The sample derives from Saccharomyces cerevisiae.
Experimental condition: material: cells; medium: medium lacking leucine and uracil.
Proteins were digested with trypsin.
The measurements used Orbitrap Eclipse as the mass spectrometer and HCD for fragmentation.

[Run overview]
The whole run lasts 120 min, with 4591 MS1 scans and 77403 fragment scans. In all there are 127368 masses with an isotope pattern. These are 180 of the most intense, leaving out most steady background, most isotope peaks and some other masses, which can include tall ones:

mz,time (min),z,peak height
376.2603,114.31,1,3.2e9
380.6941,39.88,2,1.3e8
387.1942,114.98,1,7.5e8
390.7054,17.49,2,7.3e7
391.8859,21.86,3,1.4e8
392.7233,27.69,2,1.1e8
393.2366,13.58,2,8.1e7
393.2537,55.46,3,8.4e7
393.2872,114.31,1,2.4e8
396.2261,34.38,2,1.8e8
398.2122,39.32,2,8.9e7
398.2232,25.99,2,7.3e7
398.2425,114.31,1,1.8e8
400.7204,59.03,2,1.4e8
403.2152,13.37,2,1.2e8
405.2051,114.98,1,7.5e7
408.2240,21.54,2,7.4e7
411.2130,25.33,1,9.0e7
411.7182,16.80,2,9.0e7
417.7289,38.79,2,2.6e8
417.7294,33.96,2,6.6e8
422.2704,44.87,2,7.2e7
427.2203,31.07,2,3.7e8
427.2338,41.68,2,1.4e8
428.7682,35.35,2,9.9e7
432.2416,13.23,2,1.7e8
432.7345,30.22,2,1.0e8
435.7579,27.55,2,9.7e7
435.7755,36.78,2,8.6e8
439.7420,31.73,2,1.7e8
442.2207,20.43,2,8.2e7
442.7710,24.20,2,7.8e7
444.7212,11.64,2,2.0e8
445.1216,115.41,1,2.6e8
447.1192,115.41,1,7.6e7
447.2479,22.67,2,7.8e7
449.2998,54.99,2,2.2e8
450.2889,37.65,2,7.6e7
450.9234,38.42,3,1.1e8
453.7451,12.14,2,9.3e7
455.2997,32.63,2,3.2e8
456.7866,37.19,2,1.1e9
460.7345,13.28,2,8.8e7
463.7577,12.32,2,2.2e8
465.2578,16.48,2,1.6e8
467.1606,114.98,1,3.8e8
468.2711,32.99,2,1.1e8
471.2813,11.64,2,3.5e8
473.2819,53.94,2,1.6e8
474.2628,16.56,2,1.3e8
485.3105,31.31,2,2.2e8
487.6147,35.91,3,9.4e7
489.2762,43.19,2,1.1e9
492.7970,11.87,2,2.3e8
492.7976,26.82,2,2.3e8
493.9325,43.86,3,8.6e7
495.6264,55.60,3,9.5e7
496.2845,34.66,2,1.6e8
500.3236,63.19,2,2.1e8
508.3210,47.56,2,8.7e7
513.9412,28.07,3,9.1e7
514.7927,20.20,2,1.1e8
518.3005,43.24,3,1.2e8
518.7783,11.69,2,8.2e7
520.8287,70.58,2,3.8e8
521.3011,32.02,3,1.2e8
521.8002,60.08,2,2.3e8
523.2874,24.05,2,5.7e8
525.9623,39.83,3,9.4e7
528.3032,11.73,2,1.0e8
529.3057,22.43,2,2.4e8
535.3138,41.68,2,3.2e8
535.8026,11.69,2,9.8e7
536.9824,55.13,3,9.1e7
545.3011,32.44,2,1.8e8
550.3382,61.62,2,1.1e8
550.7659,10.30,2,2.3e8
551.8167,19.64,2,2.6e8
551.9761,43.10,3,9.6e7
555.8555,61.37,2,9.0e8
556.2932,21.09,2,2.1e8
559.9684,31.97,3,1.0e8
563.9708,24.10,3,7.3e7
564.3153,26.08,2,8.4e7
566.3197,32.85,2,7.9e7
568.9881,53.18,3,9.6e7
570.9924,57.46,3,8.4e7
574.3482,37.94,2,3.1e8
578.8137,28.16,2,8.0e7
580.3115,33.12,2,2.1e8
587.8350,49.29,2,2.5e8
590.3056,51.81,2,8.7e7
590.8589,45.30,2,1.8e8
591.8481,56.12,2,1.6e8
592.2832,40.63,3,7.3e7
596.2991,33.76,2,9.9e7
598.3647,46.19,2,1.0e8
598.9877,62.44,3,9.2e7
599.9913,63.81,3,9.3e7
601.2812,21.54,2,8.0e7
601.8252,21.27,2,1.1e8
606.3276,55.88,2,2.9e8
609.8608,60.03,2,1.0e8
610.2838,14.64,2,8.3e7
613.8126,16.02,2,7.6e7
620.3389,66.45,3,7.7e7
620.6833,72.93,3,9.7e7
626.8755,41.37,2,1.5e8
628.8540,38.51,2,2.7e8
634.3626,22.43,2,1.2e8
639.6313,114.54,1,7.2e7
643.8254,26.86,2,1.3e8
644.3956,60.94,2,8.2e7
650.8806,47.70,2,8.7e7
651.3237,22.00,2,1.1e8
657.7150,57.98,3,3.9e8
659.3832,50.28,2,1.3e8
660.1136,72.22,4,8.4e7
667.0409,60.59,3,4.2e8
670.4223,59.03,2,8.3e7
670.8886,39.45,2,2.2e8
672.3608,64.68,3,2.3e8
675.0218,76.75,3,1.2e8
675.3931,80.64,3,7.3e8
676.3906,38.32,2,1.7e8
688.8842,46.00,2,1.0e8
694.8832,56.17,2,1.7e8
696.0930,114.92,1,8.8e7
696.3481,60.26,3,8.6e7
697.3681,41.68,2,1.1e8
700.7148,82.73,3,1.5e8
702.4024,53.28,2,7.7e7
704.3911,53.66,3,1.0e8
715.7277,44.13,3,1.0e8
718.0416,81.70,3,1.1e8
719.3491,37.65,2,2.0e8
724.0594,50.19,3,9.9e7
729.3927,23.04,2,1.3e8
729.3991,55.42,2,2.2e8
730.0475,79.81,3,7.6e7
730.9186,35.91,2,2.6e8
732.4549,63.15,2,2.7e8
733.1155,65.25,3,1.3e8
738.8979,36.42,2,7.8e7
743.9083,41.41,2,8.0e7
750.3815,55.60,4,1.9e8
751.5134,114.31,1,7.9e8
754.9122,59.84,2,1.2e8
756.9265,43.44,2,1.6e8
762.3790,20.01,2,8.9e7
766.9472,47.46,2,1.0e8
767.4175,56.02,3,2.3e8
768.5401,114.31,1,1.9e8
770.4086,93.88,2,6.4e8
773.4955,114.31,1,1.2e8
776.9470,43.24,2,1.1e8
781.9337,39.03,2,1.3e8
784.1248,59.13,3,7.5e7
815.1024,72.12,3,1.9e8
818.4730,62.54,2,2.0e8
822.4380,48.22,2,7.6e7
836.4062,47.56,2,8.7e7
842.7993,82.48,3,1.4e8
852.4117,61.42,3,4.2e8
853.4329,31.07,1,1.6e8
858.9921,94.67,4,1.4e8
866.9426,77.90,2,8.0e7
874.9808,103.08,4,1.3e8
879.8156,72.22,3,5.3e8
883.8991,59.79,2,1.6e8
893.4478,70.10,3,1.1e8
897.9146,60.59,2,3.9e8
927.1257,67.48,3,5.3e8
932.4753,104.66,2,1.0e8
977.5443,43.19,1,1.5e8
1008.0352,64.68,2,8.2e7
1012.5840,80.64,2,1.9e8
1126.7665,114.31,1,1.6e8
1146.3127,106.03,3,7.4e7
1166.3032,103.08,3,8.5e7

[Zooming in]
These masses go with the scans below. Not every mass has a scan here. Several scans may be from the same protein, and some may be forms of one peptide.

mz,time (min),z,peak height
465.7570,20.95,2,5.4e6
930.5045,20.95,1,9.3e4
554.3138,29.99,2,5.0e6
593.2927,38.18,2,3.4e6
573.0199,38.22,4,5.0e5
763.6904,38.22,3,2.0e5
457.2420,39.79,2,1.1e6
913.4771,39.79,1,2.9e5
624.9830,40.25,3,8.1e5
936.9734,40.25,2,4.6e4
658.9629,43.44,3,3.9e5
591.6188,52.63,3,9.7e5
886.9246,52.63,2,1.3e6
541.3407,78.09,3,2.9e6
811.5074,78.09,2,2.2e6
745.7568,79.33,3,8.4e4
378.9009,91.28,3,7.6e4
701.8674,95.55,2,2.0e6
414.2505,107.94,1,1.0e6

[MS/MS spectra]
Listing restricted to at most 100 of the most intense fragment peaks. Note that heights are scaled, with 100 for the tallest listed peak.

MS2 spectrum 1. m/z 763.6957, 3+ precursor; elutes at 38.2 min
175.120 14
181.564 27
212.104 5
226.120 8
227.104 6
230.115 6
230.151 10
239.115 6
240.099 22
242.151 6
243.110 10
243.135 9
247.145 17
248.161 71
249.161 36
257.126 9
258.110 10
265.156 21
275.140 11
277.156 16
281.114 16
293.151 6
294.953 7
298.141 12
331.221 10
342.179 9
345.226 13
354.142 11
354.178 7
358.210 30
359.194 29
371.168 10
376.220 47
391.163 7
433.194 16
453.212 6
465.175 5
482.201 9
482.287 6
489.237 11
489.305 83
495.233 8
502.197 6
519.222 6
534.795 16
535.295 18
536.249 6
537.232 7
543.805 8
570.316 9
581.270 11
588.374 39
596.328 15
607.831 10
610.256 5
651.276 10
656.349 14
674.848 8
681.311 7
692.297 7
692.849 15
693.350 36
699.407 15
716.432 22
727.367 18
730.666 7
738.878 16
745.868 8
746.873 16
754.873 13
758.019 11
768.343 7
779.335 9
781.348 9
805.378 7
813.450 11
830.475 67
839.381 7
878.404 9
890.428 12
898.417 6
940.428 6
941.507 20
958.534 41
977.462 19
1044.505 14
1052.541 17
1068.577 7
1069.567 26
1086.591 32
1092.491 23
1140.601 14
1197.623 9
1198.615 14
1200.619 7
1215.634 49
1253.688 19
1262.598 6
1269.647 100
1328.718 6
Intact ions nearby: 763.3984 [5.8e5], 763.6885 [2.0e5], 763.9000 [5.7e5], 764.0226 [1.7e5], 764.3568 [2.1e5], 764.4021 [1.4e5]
Interpretation: VGSGGHWSATSK[Acetyl]DSYMNHGLR
Probability: 90%
Fragment matches:
175.120: y1
226.120: b3-H2O
239.115: b6-H2O^2
345.226: y3
482.287: y4
489.237: y8^2
495.233: b6
596.328: y5
681.311: b7
727.367: y6
730.666: y20^3
758.019: parent-NH3^3
768.343: b8
839.381: b9
890.428: y7
940.428: b10
977.462: y8
1092.491: y9
1262.598: y10

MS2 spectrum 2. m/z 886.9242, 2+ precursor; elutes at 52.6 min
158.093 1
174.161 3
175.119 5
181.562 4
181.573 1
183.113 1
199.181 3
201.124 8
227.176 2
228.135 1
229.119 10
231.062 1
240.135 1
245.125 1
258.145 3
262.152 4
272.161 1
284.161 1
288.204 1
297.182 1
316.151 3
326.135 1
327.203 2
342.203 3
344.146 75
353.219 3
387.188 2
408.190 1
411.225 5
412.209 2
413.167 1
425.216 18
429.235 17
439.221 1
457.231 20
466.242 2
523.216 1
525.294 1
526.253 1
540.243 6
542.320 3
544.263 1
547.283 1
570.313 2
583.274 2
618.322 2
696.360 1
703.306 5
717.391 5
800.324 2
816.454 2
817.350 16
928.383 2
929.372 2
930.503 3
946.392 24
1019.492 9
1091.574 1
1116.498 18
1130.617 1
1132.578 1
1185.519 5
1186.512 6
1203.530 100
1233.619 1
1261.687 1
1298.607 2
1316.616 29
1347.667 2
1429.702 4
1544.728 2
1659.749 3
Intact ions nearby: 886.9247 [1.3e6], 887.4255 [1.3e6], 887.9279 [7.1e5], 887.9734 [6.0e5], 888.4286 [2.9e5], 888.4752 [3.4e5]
Interpretation: IDDLISK[Acetyl]ENYDYSR
Probability: 99%
Fragment matches:
158.093: y1-NH3
175.119: y1
199.181: internal LI-CO
201.124: a2
227.176: internal LI
229.119: b2
231.062: internal DD
240.135: internal SK[Acetyl]-H2O
245.125: y2-NH3
258.145: internal SK[Acetyl]
262.152: y2
316.151: a3
326.135: b3-H2O
342.203: internal DLI
344.146: b3
387.188: internal SK[Acetyl]E
408.190: y3-NH3
425.216: y3
429.235: a4
439.221: b4-H2O
457.231: b4
523.216: y4-NH3
540.243: y4
542.320: a5
570.313: b5
703.306: y5
800.324: y6-NH3
817.350: y6
928.383: y7-H2O
929.372: y7-NH3
946.392: y7
1116.498: y8
1185.519: y9-H2O
1186.512: y9-NH3
1203.530: y9
1298.607: y10-H2O
1316.616: y10
1429.702: y11
1544.728: y12
1659.749: y13

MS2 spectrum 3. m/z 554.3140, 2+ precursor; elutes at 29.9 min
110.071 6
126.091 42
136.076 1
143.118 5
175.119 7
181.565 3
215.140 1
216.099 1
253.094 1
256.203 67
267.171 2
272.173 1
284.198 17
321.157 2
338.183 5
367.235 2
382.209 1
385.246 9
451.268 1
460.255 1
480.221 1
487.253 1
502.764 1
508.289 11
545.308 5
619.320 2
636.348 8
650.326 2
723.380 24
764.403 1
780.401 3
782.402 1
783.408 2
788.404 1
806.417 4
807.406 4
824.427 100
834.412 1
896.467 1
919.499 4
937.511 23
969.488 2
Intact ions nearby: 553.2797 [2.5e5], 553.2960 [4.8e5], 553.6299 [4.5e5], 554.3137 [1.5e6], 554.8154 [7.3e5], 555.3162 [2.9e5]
Interpretation: K[Acetyl]LTSQGIYR
Probability: 99%
Fragment matches:
126.091: imm. K(ac)-NH3
136.076: imm. Y
143.118: a1
175.119: y1
215.140: internal LT
216.099: internal SQ
256.203: a2
267.171: b2-NH3
284.198: b2
321.157: y2-NH3
338.183: y2
367.235: b3-H2O
385.246: b3
451.268: y3
460.255: y8-H2O^2
508.289: y4
545.308: parent-H2O^2
619.320: y5-NH3
636.348: y5
723.380: y6
806.417: y7-H2O
807.406: y7-NH3
824.427: y7
919.499: y8-H2O
937.511: y8

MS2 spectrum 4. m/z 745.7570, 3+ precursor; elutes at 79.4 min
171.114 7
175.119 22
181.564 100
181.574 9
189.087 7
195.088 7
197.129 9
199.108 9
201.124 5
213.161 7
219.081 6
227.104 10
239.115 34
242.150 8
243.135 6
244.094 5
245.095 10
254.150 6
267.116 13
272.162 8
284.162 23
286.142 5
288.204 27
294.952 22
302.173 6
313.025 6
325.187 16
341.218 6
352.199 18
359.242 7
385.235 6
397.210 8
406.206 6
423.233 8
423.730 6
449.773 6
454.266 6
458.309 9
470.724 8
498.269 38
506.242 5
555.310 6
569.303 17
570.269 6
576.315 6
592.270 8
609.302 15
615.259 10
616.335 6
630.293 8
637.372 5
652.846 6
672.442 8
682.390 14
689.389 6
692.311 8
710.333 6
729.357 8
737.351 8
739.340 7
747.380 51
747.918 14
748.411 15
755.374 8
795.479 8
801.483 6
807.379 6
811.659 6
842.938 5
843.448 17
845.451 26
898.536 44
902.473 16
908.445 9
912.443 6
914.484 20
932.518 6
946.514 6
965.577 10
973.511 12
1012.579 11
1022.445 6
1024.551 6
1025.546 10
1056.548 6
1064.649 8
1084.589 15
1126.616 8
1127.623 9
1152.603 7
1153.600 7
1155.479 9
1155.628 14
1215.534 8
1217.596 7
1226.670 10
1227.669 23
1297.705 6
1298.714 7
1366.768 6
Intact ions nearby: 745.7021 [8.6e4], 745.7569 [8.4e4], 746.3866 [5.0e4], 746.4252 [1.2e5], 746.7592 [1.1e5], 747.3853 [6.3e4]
Interpretation: EITALAPSSMK[Acetyl]VK[Acetyl]IIAPPER
Probability: 40%
Also possible: something unlisted 60%
Fragment matches:
175.119: y1
243.135: b2
397.210: b4-H2O
498.269: y4
569.303: y5
682.390: y6
795.479: y7
965.577: y8
1064.649: y9
1153.600: b11-H2O

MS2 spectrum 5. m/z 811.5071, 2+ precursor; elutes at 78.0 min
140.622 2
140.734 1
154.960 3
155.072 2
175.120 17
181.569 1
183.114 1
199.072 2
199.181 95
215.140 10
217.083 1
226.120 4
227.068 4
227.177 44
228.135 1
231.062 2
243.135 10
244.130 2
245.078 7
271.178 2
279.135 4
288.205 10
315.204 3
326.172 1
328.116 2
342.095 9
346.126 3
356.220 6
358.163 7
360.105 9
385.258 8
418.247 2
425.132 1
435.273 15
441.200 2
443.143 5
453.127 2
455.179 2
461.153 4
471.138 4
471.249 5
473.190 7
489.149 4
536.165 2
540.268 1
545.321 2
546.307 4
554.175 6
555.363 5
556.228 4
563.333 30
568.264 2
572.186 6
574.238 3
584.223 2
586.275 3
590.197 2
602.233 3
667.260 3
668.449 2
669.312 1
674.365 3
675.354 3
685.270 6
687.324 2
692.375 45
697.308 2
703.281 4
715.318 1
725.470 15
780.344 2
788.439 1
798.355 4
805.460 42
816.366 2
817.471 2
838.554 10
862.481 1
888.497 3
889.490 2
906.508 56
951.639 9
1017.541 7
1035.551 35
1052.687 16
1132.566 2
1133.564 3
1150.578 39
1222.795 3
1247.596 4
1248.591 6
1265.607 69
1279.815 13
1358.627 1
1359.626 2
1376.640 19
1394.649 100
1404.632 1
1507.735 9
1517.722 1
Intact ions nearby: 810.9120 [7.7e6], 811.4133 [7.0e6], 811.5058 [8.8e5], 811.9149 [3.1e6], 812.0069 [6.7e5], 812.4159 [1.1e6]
Interpretation: VSGVGK[Acetyl]TLLGLK[Acetyl]PLR
Probability: 40%
Also possible: something unlisted 60%
Fragment matches:
175.120: y1
226.120: b3-H2O
244.130: b3
271.178: y2-NH3
288.205: y2
385.258: y3
555.363: y4
668.449: y5
725.470: y6
838.554: y7
951.639: y8
1052.687: y9
1222.795: y10
1279.815: y11

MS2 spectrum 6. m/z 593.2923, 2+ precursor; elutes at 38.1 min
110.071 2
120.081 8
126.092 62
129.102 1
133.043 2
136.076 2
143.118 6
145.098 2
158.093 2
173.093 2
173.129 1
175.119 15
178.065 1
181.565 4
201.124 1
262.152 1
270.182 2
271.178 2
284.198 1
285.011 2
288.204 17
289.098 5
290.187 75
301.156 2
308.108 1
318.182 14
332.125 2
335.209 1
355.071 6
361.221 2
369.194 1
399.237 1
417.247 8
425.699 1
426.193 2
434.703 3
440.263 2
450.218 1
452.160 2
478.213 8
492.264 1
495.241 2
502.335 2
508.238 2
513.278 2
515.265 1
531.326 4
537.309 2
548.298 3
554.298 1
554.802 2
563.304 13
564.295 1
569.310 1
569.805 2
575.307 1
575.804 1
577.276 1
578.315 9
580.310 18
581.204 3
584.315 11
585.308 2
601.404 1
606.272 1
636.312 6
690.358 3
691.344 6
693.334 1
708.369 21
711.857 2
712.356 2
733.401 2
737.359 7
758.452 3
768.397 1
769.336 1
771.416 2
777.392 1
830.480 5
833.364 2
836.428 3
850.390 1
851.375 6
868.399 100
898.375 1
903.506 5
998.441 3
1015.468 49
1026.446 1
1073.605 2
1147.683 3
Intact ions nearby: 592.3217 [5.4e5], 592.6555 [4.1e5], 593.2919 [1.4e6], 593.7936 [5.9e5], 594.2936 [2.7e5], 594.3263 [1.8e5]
Interpretation: K[Acetyl]FC[Carbamidomethyl]QYEIR
Probability: 99%
Fragment matches:
120.081: imm. F
126.092: imm. K(ac)-NH3
133.043: imm. C(cam)
136.076: imm. Y
143.118: a1
158.093: y1-NH3
175.119: y1
271.178: y2-NH3
288.204: y2
289.098: internal C[Carbamidomethyl]Q
290.187: a2
301.156: b2-NH3
308.108: internal FC[Carbamidomethyl]
318.182: b2
399.237: y3-H2O
417.247: y3
425.699: y6-H2O^2
426.193: y6-NH3^2
434.703: y6^2
450.218: a3
452.160: internal C[Carbamidomethyl]QY
478.213: b3
508.238: y7^2
580.310: y4
581.204: internal C[Carbamidomethyl]QYE
606.272: b4
690.358: y5-H2O
691.344: y5-NH3
708.369: y5
769.336: b5
850.390: y6-H2O
851.375: y6-NH3
868.399: y6
898.375: b6
998.441: y7-NH3
1015.468: y7

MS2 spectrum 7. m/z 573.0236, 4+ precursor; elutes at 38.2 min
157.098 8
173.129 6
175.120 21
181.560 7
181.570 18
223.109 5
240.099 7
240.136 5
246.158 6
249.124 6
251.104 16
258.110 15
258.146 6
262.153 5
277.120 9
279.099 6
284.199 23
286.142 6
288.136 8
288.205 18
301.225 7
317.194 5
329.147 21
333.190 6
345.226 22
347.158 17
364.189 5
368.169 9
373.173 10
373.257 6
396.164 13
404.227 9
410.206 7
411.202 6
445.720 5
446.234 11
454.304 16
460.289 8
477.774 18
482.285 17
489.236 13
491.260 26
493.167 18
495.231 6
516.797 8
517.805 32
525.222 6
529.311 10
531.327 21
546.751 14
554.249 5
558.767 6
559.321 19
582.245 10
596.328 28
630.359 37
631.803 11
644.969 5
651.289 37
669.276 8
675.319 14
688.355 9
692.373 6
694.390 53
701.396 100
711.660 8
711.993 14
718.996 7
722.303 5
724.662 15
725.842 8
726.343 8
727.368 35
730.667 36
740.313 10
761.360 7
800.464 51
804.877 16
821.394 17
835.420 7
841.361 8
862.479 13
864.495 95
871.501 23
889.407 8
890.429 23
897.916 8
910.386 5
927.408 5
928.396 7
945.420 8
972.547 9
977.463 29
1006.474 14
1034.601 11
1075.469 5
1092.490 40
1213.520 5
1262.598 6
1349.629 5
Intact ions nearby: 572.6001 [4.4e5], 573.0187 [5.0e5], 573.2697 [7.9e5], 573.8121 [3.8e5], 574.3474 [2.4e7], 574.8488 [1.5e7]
Same neutral mass as scan 1, in a different charge state and at about the same time. The peaks in common include that scan's y5, y6, y7, y8, y8^2, y9, y10 and y20^3.
Interpretation: VGSGGHWSATSK[Acetyl]DSYMNHGLR
Probability: 90%
Fragment matches:
157.098: b2
175.120: y1
288.205: y2
345.226: y3
347.158: internal SATS
364.189: y6^2
373.173: internal SK[Acetyl]D
445.720: y7^2
482.285: y4
489.236: y8^2
495.231: b6
546.751: y9^2
596.328: y5
631.803: y10^2
675.319: y11^2
711.660: y19^3
711.993: y19^3 iso1
725.842: y12^2
726.343: y12^2 iso1
727.368: y6
730.667: y20^3
761.360: y13^2
804.877: y14^2
889.407: y15-NH3^2
890.429: y7
897.916: y15^2
977.463: y8
1075.469: y9-NH3
1092.490: y9
1262.598: y10
1349.629: y11

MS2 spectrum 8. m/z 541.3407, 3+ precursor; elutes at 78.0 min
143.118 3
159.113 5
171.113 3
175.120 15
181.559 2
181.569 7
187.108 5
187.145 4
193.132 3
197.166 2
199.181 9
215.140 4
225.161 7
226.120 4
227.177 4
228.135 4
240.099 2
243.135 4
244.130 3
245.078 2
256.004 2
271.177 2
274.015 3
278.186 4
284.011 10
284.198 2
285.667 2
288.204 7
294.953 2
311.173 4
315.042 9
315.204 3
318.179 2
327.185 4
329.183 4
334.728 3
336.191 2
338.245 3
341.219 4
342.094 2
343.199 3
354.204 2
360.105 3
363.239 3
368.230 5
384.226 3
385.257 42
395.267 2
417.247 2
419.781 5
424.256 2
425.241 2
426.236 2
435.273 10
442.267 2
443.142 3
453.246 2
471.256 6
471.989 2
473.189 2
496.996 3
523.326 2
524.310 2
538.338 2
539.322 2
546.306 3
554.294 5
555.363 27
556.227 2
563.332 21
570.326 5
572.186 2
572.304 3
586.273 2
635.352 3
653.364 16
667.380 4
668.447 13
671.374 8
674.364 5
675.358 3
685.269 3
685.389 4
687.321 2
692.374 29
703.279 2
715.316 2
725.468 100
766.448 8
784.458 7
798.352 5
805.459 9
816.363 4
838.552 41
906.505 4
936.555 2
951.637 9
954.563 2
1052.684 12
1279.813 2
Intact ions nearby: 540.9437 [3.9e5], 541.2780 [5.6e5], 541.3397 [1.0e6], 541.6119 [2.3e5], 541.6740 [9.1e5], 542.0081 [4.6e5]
Interpretation: VSGVGK[Acetyl]TLLGLK[Acetyl]PLR
Probability: 90%
Fragment matches:
143.118: imm. K(ac)
159.113: a2
171.113: internal LG
175.120: y1
187.108: b2
187.145: internal TL-CO
193.132: y3^2
199.181: internal LL-CO
215.140: internal TL
226.120: b3-H2O
227.177: internal LL
228.135: internal GK[Acetyl]
244.130: b3
271.177: y2-NH3
278.186: y4^2
284.198: internal LK[Acetyl]
285.667: b6^2
288.204: y2
311.173: internal GK[Acetyl]T-H2O
315.204: a4
327.185: b7-H2O^2
329.183: internal GK[Acetyl]T
334.728: y5^2
336.191: b7^2
341.219: internal GLK[Acetyl]
343.199: b4
363.239: y6^2
368.230: y3-NH3
384.226: internal GVGK[Acetyl]
385.257: y3
419.781: y7^2
442.267: internal GK[Acetyl]TL
538.338: y4-NH3
555.363: y4
570.326: b6
653.364: b7-H2O
668.447: y5
671.374: b7
725.468: y6
766.448: b8-H2O
784.458: b8
838.552: y7
936.555: b10-H2O
951.637: y8
954.563: b10
1052.684: y9
1279.813: y11

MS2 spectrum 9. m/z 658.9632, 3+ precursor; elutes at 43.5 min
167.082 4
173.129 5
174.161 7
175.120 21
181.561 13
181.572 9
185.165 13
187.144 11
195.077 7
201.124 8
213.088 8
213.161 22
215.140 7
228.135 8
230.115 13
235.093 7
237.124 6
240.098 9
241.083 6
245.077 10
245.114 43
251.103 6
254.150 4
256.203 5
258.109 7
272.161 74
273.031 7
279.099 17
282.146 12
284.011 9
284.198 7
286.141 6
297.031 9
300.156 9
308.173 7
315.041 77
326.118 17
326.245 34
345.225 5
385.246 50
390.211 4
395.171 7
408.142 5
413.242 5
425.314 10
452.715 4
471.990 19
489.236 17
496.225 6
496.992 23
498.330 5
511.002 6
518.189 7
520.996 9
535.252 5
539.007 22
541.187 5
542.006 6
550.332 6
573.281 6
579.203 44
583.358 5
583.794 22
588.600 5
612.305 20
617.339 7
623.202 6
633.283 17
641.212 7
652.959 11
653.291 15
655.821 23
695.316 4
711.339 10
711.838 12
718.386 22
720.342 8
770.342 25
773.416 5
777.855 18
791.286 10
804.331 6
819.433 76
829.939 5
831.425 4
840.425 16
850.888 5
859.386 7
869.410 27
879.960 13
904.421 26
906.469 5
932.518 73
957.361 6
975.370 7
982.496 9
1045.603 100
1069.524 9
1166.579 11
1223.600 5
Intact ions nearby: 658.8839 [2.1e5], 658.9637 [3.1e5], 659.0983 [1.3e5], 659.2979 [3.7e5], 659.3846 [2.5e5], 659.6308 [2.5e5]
Interpretation: QEYDESGPSIVHHK[Acetyl]C[Carbamidomethyl]F
Probability: 99%
Fragment matches:
230.115: a2
240.098: b2-H2O
241.083: b2-NH3
258.109: b2
326.118: y2
408.142: internal EYD
496.225: y3
518.189: b4-H2O
583.794: y9^2
612.305: y10^2
633.283: y4
652.959: parent-H2O^3
653.291: parent-NH3^3
655.821: y11^2
711.339: y12-H2O^2
711.838: y12-H2O^2 iso1
720.342: y12^2
770.342: y5
777.855: y13^2
791.286: b7-H2O
859.386: y14^2
869.410: y6
975.370: b9-H2O
982.496: y7
1069.524: y8
1166.579: y9
1223.600: y10

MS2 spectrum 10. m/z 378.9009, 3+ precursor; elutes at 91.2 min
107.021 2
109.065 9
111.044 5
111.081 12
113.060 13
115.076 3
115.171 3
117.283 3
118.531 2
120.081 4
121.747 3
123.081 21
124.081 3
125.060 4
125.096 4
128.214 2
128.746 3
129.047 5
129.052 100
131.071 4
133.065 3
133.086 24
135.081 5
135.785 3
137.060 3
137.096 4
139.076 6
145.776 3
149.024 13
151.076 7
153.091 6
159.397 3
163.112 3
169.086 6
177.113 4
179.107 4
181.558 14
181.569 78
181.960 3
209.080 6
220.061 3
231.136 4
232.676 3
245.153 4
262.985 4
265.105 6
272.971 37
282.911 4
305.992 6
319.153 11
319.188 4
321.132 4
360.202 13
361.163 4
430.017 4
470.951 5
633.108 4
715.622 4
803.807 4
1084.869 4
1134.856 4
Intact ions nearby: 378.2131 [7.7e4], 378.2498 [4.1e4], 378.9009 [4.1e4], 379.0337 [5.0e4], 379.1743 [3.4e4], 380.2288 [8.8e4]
Interpretation: none found

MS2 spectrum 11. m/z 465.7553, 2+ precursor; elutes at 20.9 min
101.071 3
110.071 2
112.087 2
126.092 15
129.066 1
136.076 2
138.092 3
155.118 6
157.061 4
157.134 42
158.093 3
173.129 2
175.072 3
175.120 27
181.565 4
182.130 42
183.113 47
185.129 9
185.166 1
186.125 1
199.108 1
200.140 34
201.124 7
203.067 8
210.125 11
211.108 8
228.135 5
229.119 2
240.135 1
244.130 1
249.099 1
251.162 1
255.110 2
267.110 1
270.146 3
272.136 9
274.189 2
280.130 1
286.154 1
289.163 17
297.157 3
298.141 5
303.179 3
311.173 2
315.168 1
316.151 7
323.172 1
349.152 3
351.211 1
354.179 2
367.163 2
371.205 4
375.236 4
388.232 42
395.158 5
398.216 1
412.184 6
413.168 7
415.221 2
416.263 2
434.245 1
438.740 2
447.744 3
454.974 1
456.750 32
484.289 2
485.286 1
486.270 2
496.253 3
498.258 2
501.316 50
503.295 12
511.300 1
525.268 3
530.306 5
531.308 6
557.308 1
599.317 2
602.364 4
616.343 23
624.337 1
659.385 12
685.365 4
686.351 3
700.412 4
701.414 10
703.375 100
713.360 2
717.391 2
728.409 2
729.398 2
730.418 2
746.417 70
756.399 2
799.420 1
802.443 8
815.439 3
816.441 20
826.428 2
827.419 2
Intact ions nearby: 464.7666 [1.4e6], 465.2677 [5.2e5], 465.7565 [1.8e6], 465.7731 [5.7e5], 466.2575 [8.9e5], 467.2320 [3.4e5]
Interpretation: QVSDIVNR
Probability: 99%
Fragment matches:
101.071: a1
112.087: imm. R-NH3
158.093: y1-NH3
175.072: internal SD-CO
175.120: y1
200.140: a2
201.124: internal DI-CO
203.067: internal SD
210.125: b2-H2O
211.108: b2-NH3
228.135: b2
229.119: internal DI
251.162: y4^2
272.136: y2-NH3
289.163: y2
297.157: b3-H2O
298.141: b3-NH3
315.168: b3
316.151: internal SDI
371.205: y3-NH3
388.232: y3
412.184: b4-H2O
413.168: b4-NH3
415.221: internal VSDI
456.750: parent-H2O^2
484.289: y4-NH3
501.316: y4
525.268: b5-H2O
599.317: y5-NH3
616.343: y5
624.337: b6-H2O
685.365: y6-H2O
686.351: y6-NH3
703.375: y6
802.443: y7
Likely also present: AISGVQTVR (2+, m/z 465.77): b2 185.129, y2 274.189, y3 375.236, y4 503.295, y5 602.364, y6 659.385, y7 746.417

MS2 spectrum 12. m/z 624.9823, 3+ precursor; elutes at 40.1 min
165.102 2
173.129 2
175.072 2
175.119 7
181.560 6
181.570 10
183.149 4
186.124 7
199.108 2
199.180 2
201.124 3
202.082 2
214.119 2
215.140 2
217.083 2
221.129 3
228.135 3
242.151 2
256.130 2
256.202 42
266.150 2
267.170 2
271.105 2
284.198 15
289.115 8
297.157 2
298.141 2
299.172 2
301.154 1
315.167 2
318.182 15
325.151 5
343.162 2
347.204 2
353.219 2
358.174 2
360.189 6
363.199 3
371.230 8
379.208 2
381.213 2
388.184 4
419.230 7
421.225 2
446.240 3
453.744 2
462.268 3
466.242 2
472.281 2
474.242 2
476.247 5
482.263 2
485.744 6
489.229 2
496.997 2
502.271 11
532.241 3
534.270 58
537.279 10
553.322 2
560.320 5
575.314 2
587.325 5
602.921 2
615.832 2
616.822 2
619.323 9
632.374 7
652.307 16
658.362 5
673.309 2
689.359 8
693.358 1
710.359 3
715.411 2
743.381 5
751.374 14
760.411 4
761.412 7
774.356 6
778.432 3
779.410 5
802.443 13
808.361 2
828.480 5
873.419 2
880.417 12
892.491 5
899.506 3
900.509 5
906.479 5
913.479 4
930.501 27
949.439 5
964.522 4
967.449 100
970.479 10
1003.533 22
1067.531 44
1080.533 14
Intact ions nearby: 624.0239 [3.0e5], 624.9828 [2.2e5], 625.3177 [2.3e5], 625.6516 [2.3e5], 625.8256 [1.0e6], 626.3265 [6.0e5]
Interpretation: SSNVTFK[Acetyl]PPVTHDM[Oxidation]VR
Probability: 99%
Fragment matches:
175.072: b2
175.119: y1
271.105: b3-H2O
289.115: b3
297.157: internal NVT-H2O
315.167: internal NVT
360.189: a4
388.184: b4
419.230: internal TFK[Acetyl]
421.225: y3
453.744: y8-CH4SO^2
485.744: y8^2
489.229: b5
502.271: y9-CH4SO^2
534.270: y9^2
587.325: y10-CH4SO^2
619.323: y10^2
673.309: y5
710.359: y6-CH4SO
743.381: y12^2
774.356: y6
873.419: y7
906.479: y8-CH4SO
970.479: y8
1003.533: y9-CH4SO
1067.531: y9

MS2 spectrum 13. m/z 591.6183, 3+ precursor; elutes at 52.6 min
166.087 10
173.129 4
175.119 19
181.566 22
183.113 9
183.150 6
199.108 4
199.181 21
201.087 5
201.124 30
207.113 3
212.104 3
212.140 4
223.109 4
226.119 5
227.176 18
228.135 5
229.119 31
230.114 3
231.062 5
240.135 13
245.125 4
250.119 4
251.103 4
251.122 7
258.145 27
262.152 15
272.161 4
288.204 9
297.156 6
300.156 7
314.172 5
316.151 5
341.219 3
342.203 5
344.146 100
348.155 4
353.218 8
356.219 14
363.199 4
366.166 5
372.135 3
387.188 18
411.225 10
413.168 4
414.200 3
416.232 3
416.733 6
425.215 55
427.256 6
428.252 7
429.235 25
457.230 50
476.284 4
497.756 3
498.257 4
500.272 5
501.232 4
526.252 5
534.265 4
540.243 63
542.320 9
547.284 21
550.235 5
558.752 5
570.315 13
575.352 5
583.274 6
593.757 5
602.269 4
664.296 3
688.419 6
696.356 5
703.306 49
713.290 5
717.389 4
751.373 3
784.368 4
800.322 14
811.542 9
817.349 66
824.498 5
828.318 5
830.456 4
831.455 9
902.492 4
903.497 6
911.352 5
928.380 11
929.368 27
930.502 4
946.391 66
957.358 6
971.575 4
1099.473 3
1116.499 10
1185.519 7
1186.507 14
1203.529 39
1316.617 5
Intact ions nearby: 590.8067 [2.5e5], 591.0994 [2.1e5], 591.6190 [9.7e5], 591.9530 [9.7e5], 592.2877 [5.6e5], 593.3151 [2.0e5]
The same neutral mass as scan 2, in a different charge state and at about the same time. Recurring here: that scan's y3, y4, y5, y6, y7, y8, y9 and y10.
Interpretation: IDDLISK[Acetyl]ENYDYSR
Probability: 99%
Fragment matches:
175.119: y1
199.181: internal LI-CO
201.124: a2
223.109: internal YS-CO
227.176: internal LI
229.119: b2
231.062: internal DD
240.135: internal SK[Acetyl]-H2O
245.125: y2-NH3
251.103: internal YS
258.145: internal SK[Acetyl]
262.152: y2
272.161: internal K[Acetyl]E-CO
300.156: internal K[Acetyl]E
316.151: a3
342.203: internal DLI
344.146: b3
387.188: internal SK[Acetyl]E
414.200: internal K[Acetyl]EN
425.215: y3
429.235: a4
457.230: b4
500.272: internal ISK[Acetyl]E
501.232: internal SK[Acetyl]EN
540.243: y4
542.320: a5
550.235: y8-NH3^2
558.752: y8^2
570.315: b5
593.757: y9-NH3^2
602.269: y9^2
703.306: y5
800.322: y6-NH3
817.349: y6
928.380: y7-H2O
929.368: y7-NH3
946.391: y7
1099.473: y8-NH3
1116.499: y8
1185.519: y9-H2O
1186.507: y9-NH3
1203.529: y9
1316.617: y10

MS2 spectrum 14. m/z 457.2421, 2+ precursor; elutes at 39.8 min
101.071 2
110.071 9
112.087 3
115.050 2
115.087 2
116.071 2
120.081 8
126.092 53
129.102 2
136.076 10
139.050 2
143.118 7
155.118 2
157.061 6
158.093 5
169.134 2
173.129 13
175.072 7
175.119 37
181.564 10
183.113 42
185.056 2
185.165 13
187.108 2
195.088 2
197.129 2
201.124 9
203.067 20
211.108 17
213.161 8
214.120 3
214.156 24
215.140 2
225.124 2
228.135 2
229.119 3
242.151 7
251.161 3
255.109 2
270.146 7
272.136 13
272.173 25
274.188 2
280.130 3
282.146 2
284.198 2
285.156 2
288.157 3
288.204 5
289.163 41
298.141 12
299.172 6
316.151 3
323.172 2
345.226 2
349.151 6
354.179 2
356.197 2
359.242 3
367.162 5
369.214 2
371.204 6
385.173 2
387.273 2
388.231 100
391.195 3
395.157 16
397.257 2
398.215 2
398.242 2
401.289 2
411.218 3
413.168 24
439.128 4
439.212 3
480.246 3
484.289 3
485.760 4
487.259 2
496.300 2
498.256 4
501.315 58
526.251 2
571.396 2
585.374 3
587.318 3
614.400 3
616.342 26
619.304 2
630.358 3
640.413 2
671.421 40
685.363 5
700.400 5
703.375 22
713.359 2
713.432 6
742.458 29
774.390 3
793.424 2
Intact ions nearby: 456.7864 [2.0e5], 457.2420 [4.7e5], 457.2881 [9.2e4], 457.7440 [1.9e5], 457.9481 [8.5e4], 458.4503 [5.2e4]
Relative to scan 11, the neutral mass is about 17.03 Da lighter. The peaks in common include that scan's y1, y2, y3, y4, y4^2, y5 and y6. Shifted by that mass: scan 11's b2 to 211.108, b3 to 298.141.
Interpretation: [Gln->pyro-Glu]-QVSDIVNR
Probability: 99%
Fragment matches:
101.071: imm. Q
112.087: imm. R-NH3
158.093: y1-NH3
175.072: internal SD-CO
175.119: y1
183.113: a2
185.056: internal SD-H2O
185.165: internal IV-CO
187.108: internal VS
201.124: internal DI-CO
203.067: internal SD
211.108: b2
213.161: internal IV
214.120: internal VN
229.119: internal DI
251.161: y4^2
270.146: a3
272.136: y2-NH3
280.130: b3-H2O
289.163: y2
298.141: b3
316.151: internal SDI
371.204: y3-NH3
385.173: a4
388.231: y3
395.157: b4-H2O
413.168: b4
484.289: y4-NH3
498.256: a5
501.315: y4
526.251: b5
616.342: y5
685.363: y6-H2O
703.375: y6

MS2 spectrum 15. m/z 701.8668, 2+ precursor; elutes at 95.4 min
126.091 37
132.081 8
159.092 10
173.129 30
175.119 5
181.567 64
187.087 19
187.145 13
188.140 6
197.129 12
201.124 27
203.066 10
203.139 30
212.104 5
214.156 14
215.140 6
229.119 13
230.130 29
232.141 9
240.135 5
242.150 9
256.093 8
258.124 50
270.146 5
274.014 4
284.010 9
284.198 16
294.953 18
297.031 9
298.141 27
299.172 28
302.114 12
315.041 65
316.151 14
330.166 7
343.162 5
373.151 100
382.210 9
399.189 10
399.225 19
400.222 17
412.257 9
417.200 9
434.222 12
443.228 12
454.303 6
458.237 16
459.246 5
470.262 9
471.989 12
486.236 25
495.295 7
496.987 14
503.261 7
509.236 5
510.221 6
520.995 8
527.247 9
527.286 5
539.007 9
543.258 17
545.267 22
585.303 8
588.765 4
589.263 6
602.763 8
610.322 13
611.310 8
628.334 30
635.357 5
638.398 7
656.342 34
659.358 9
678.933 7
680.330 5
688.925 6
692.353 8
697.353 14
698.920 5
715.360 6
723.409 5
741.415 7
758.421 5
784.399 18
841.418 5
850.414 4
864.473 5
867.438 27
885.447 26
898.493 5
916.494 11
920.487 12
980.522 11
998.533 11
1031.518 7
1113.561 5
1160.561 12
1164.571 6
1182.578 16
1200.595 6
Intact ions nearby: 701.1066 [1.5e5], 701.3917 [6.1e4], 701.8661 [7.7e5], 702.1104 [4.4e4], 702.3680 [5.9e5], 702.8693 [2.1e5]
Interpretation: AWDIK[Acetyl]QTLDSLA
Probability: 99%
Fragment matches:
126.091: imm. K(ac)-NH3
159.092: imm. W
203.139: y2
230.130: a2
258.124: b2
298.141: internal LDS-H2O
316.151: internal LDS
330.166: internal TLD
373.151: b3
382.210: internal K[Acetyl]QT-H2O
399.225: internal DIK[Acetyl]
400.222: internal K[Acetyl]QT
412.257: internal IK[Acetyl]Q
417.200: internal TLDS
434.222: b7-H2O^2
443.228: b7^2
486.236: b4
527.286: internal DIK[Acetyl]Q
585.303: internal WDIK[Acetyl]
656.342: b5
784.399: b6
867.438: b7-H2O
885.447: b7
980.522: b8-H2O
998.533: b8
1113.561: b9
1182.578: b10-H2O
1200.595: b10

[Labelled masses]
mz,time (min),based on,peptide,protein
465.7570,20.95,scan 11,QVSDIVNR,CHO2
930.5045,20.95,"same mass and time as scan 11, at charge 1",QVSDIVNR,CHO2
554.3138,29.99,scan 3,K[Acetyl]LTSQGIYR,CHO2
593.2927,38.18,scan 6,K[Acetyl]FC[Carbamidomethyl]QYEIR,CHO2
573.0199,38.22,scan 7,VGSGGHWSATSK[Acetyl]DSYMNHGLR,CHO2
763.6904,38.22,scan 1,VGSGGHWSATSK[Acetyl]DSYMNHGLR,CHO2
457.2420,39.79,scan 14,[Gln->pyro-Glu]-QVSDIVNR,CHO2
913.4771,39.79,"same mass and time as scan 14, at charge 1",[Gln->pyro-Glu]-QVSDIVNR,CHO2
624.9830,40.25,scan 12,SSNVTFK[Acetyl]PPVTHDM[Oxidation]VR,CHO2
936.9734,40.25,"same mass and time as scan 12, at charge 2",SSNVTFK[Acetyl]PPVTHDM[Oxidation]VR,CHO2
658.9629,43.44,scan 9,QEYDESGPSIVHHK[Acetyl]C[Carbamidomethyl]F,ACT1
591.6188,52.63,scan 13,IDDLISK[Acetyl]ENYDYSR,CHO2
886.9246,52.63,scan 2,IDDLISK[Acetyl]ENYDYSR,CHO2
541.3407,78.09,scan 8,VSGVGK[Acetyl]TLLGLK[Acetyl]PLR,CHO2
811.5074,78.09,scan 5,VSGVGK[Acetyl]TLLGLK[Acetyl]PLR (only a guess),"CHO2, if the peptide is right"
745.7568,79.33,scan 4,EITALAPSSMK[Acetyl]VK[Acetyl]IIAPPER (only a guess),"ACT1, if the peptide is right"
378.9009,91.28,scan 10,unlabelled,-
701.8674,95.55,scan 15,AWDIK[Acetyl]QTLDSLA,CHO2
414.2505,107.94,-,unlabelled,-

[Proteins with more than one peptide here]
- Scans 1, 2, 3, 6, 7, 8, 11, 12, 13, 14 and 15: 8 peptides of Phosphatidylethanolamine N-methyltransferase (CHO2, P05374). These scans cover residues 30-45, 156-163, 333-346, 513-521, 581-603, 708-728 and 858-869 of its 869 residues. Scan 5 may belong here too.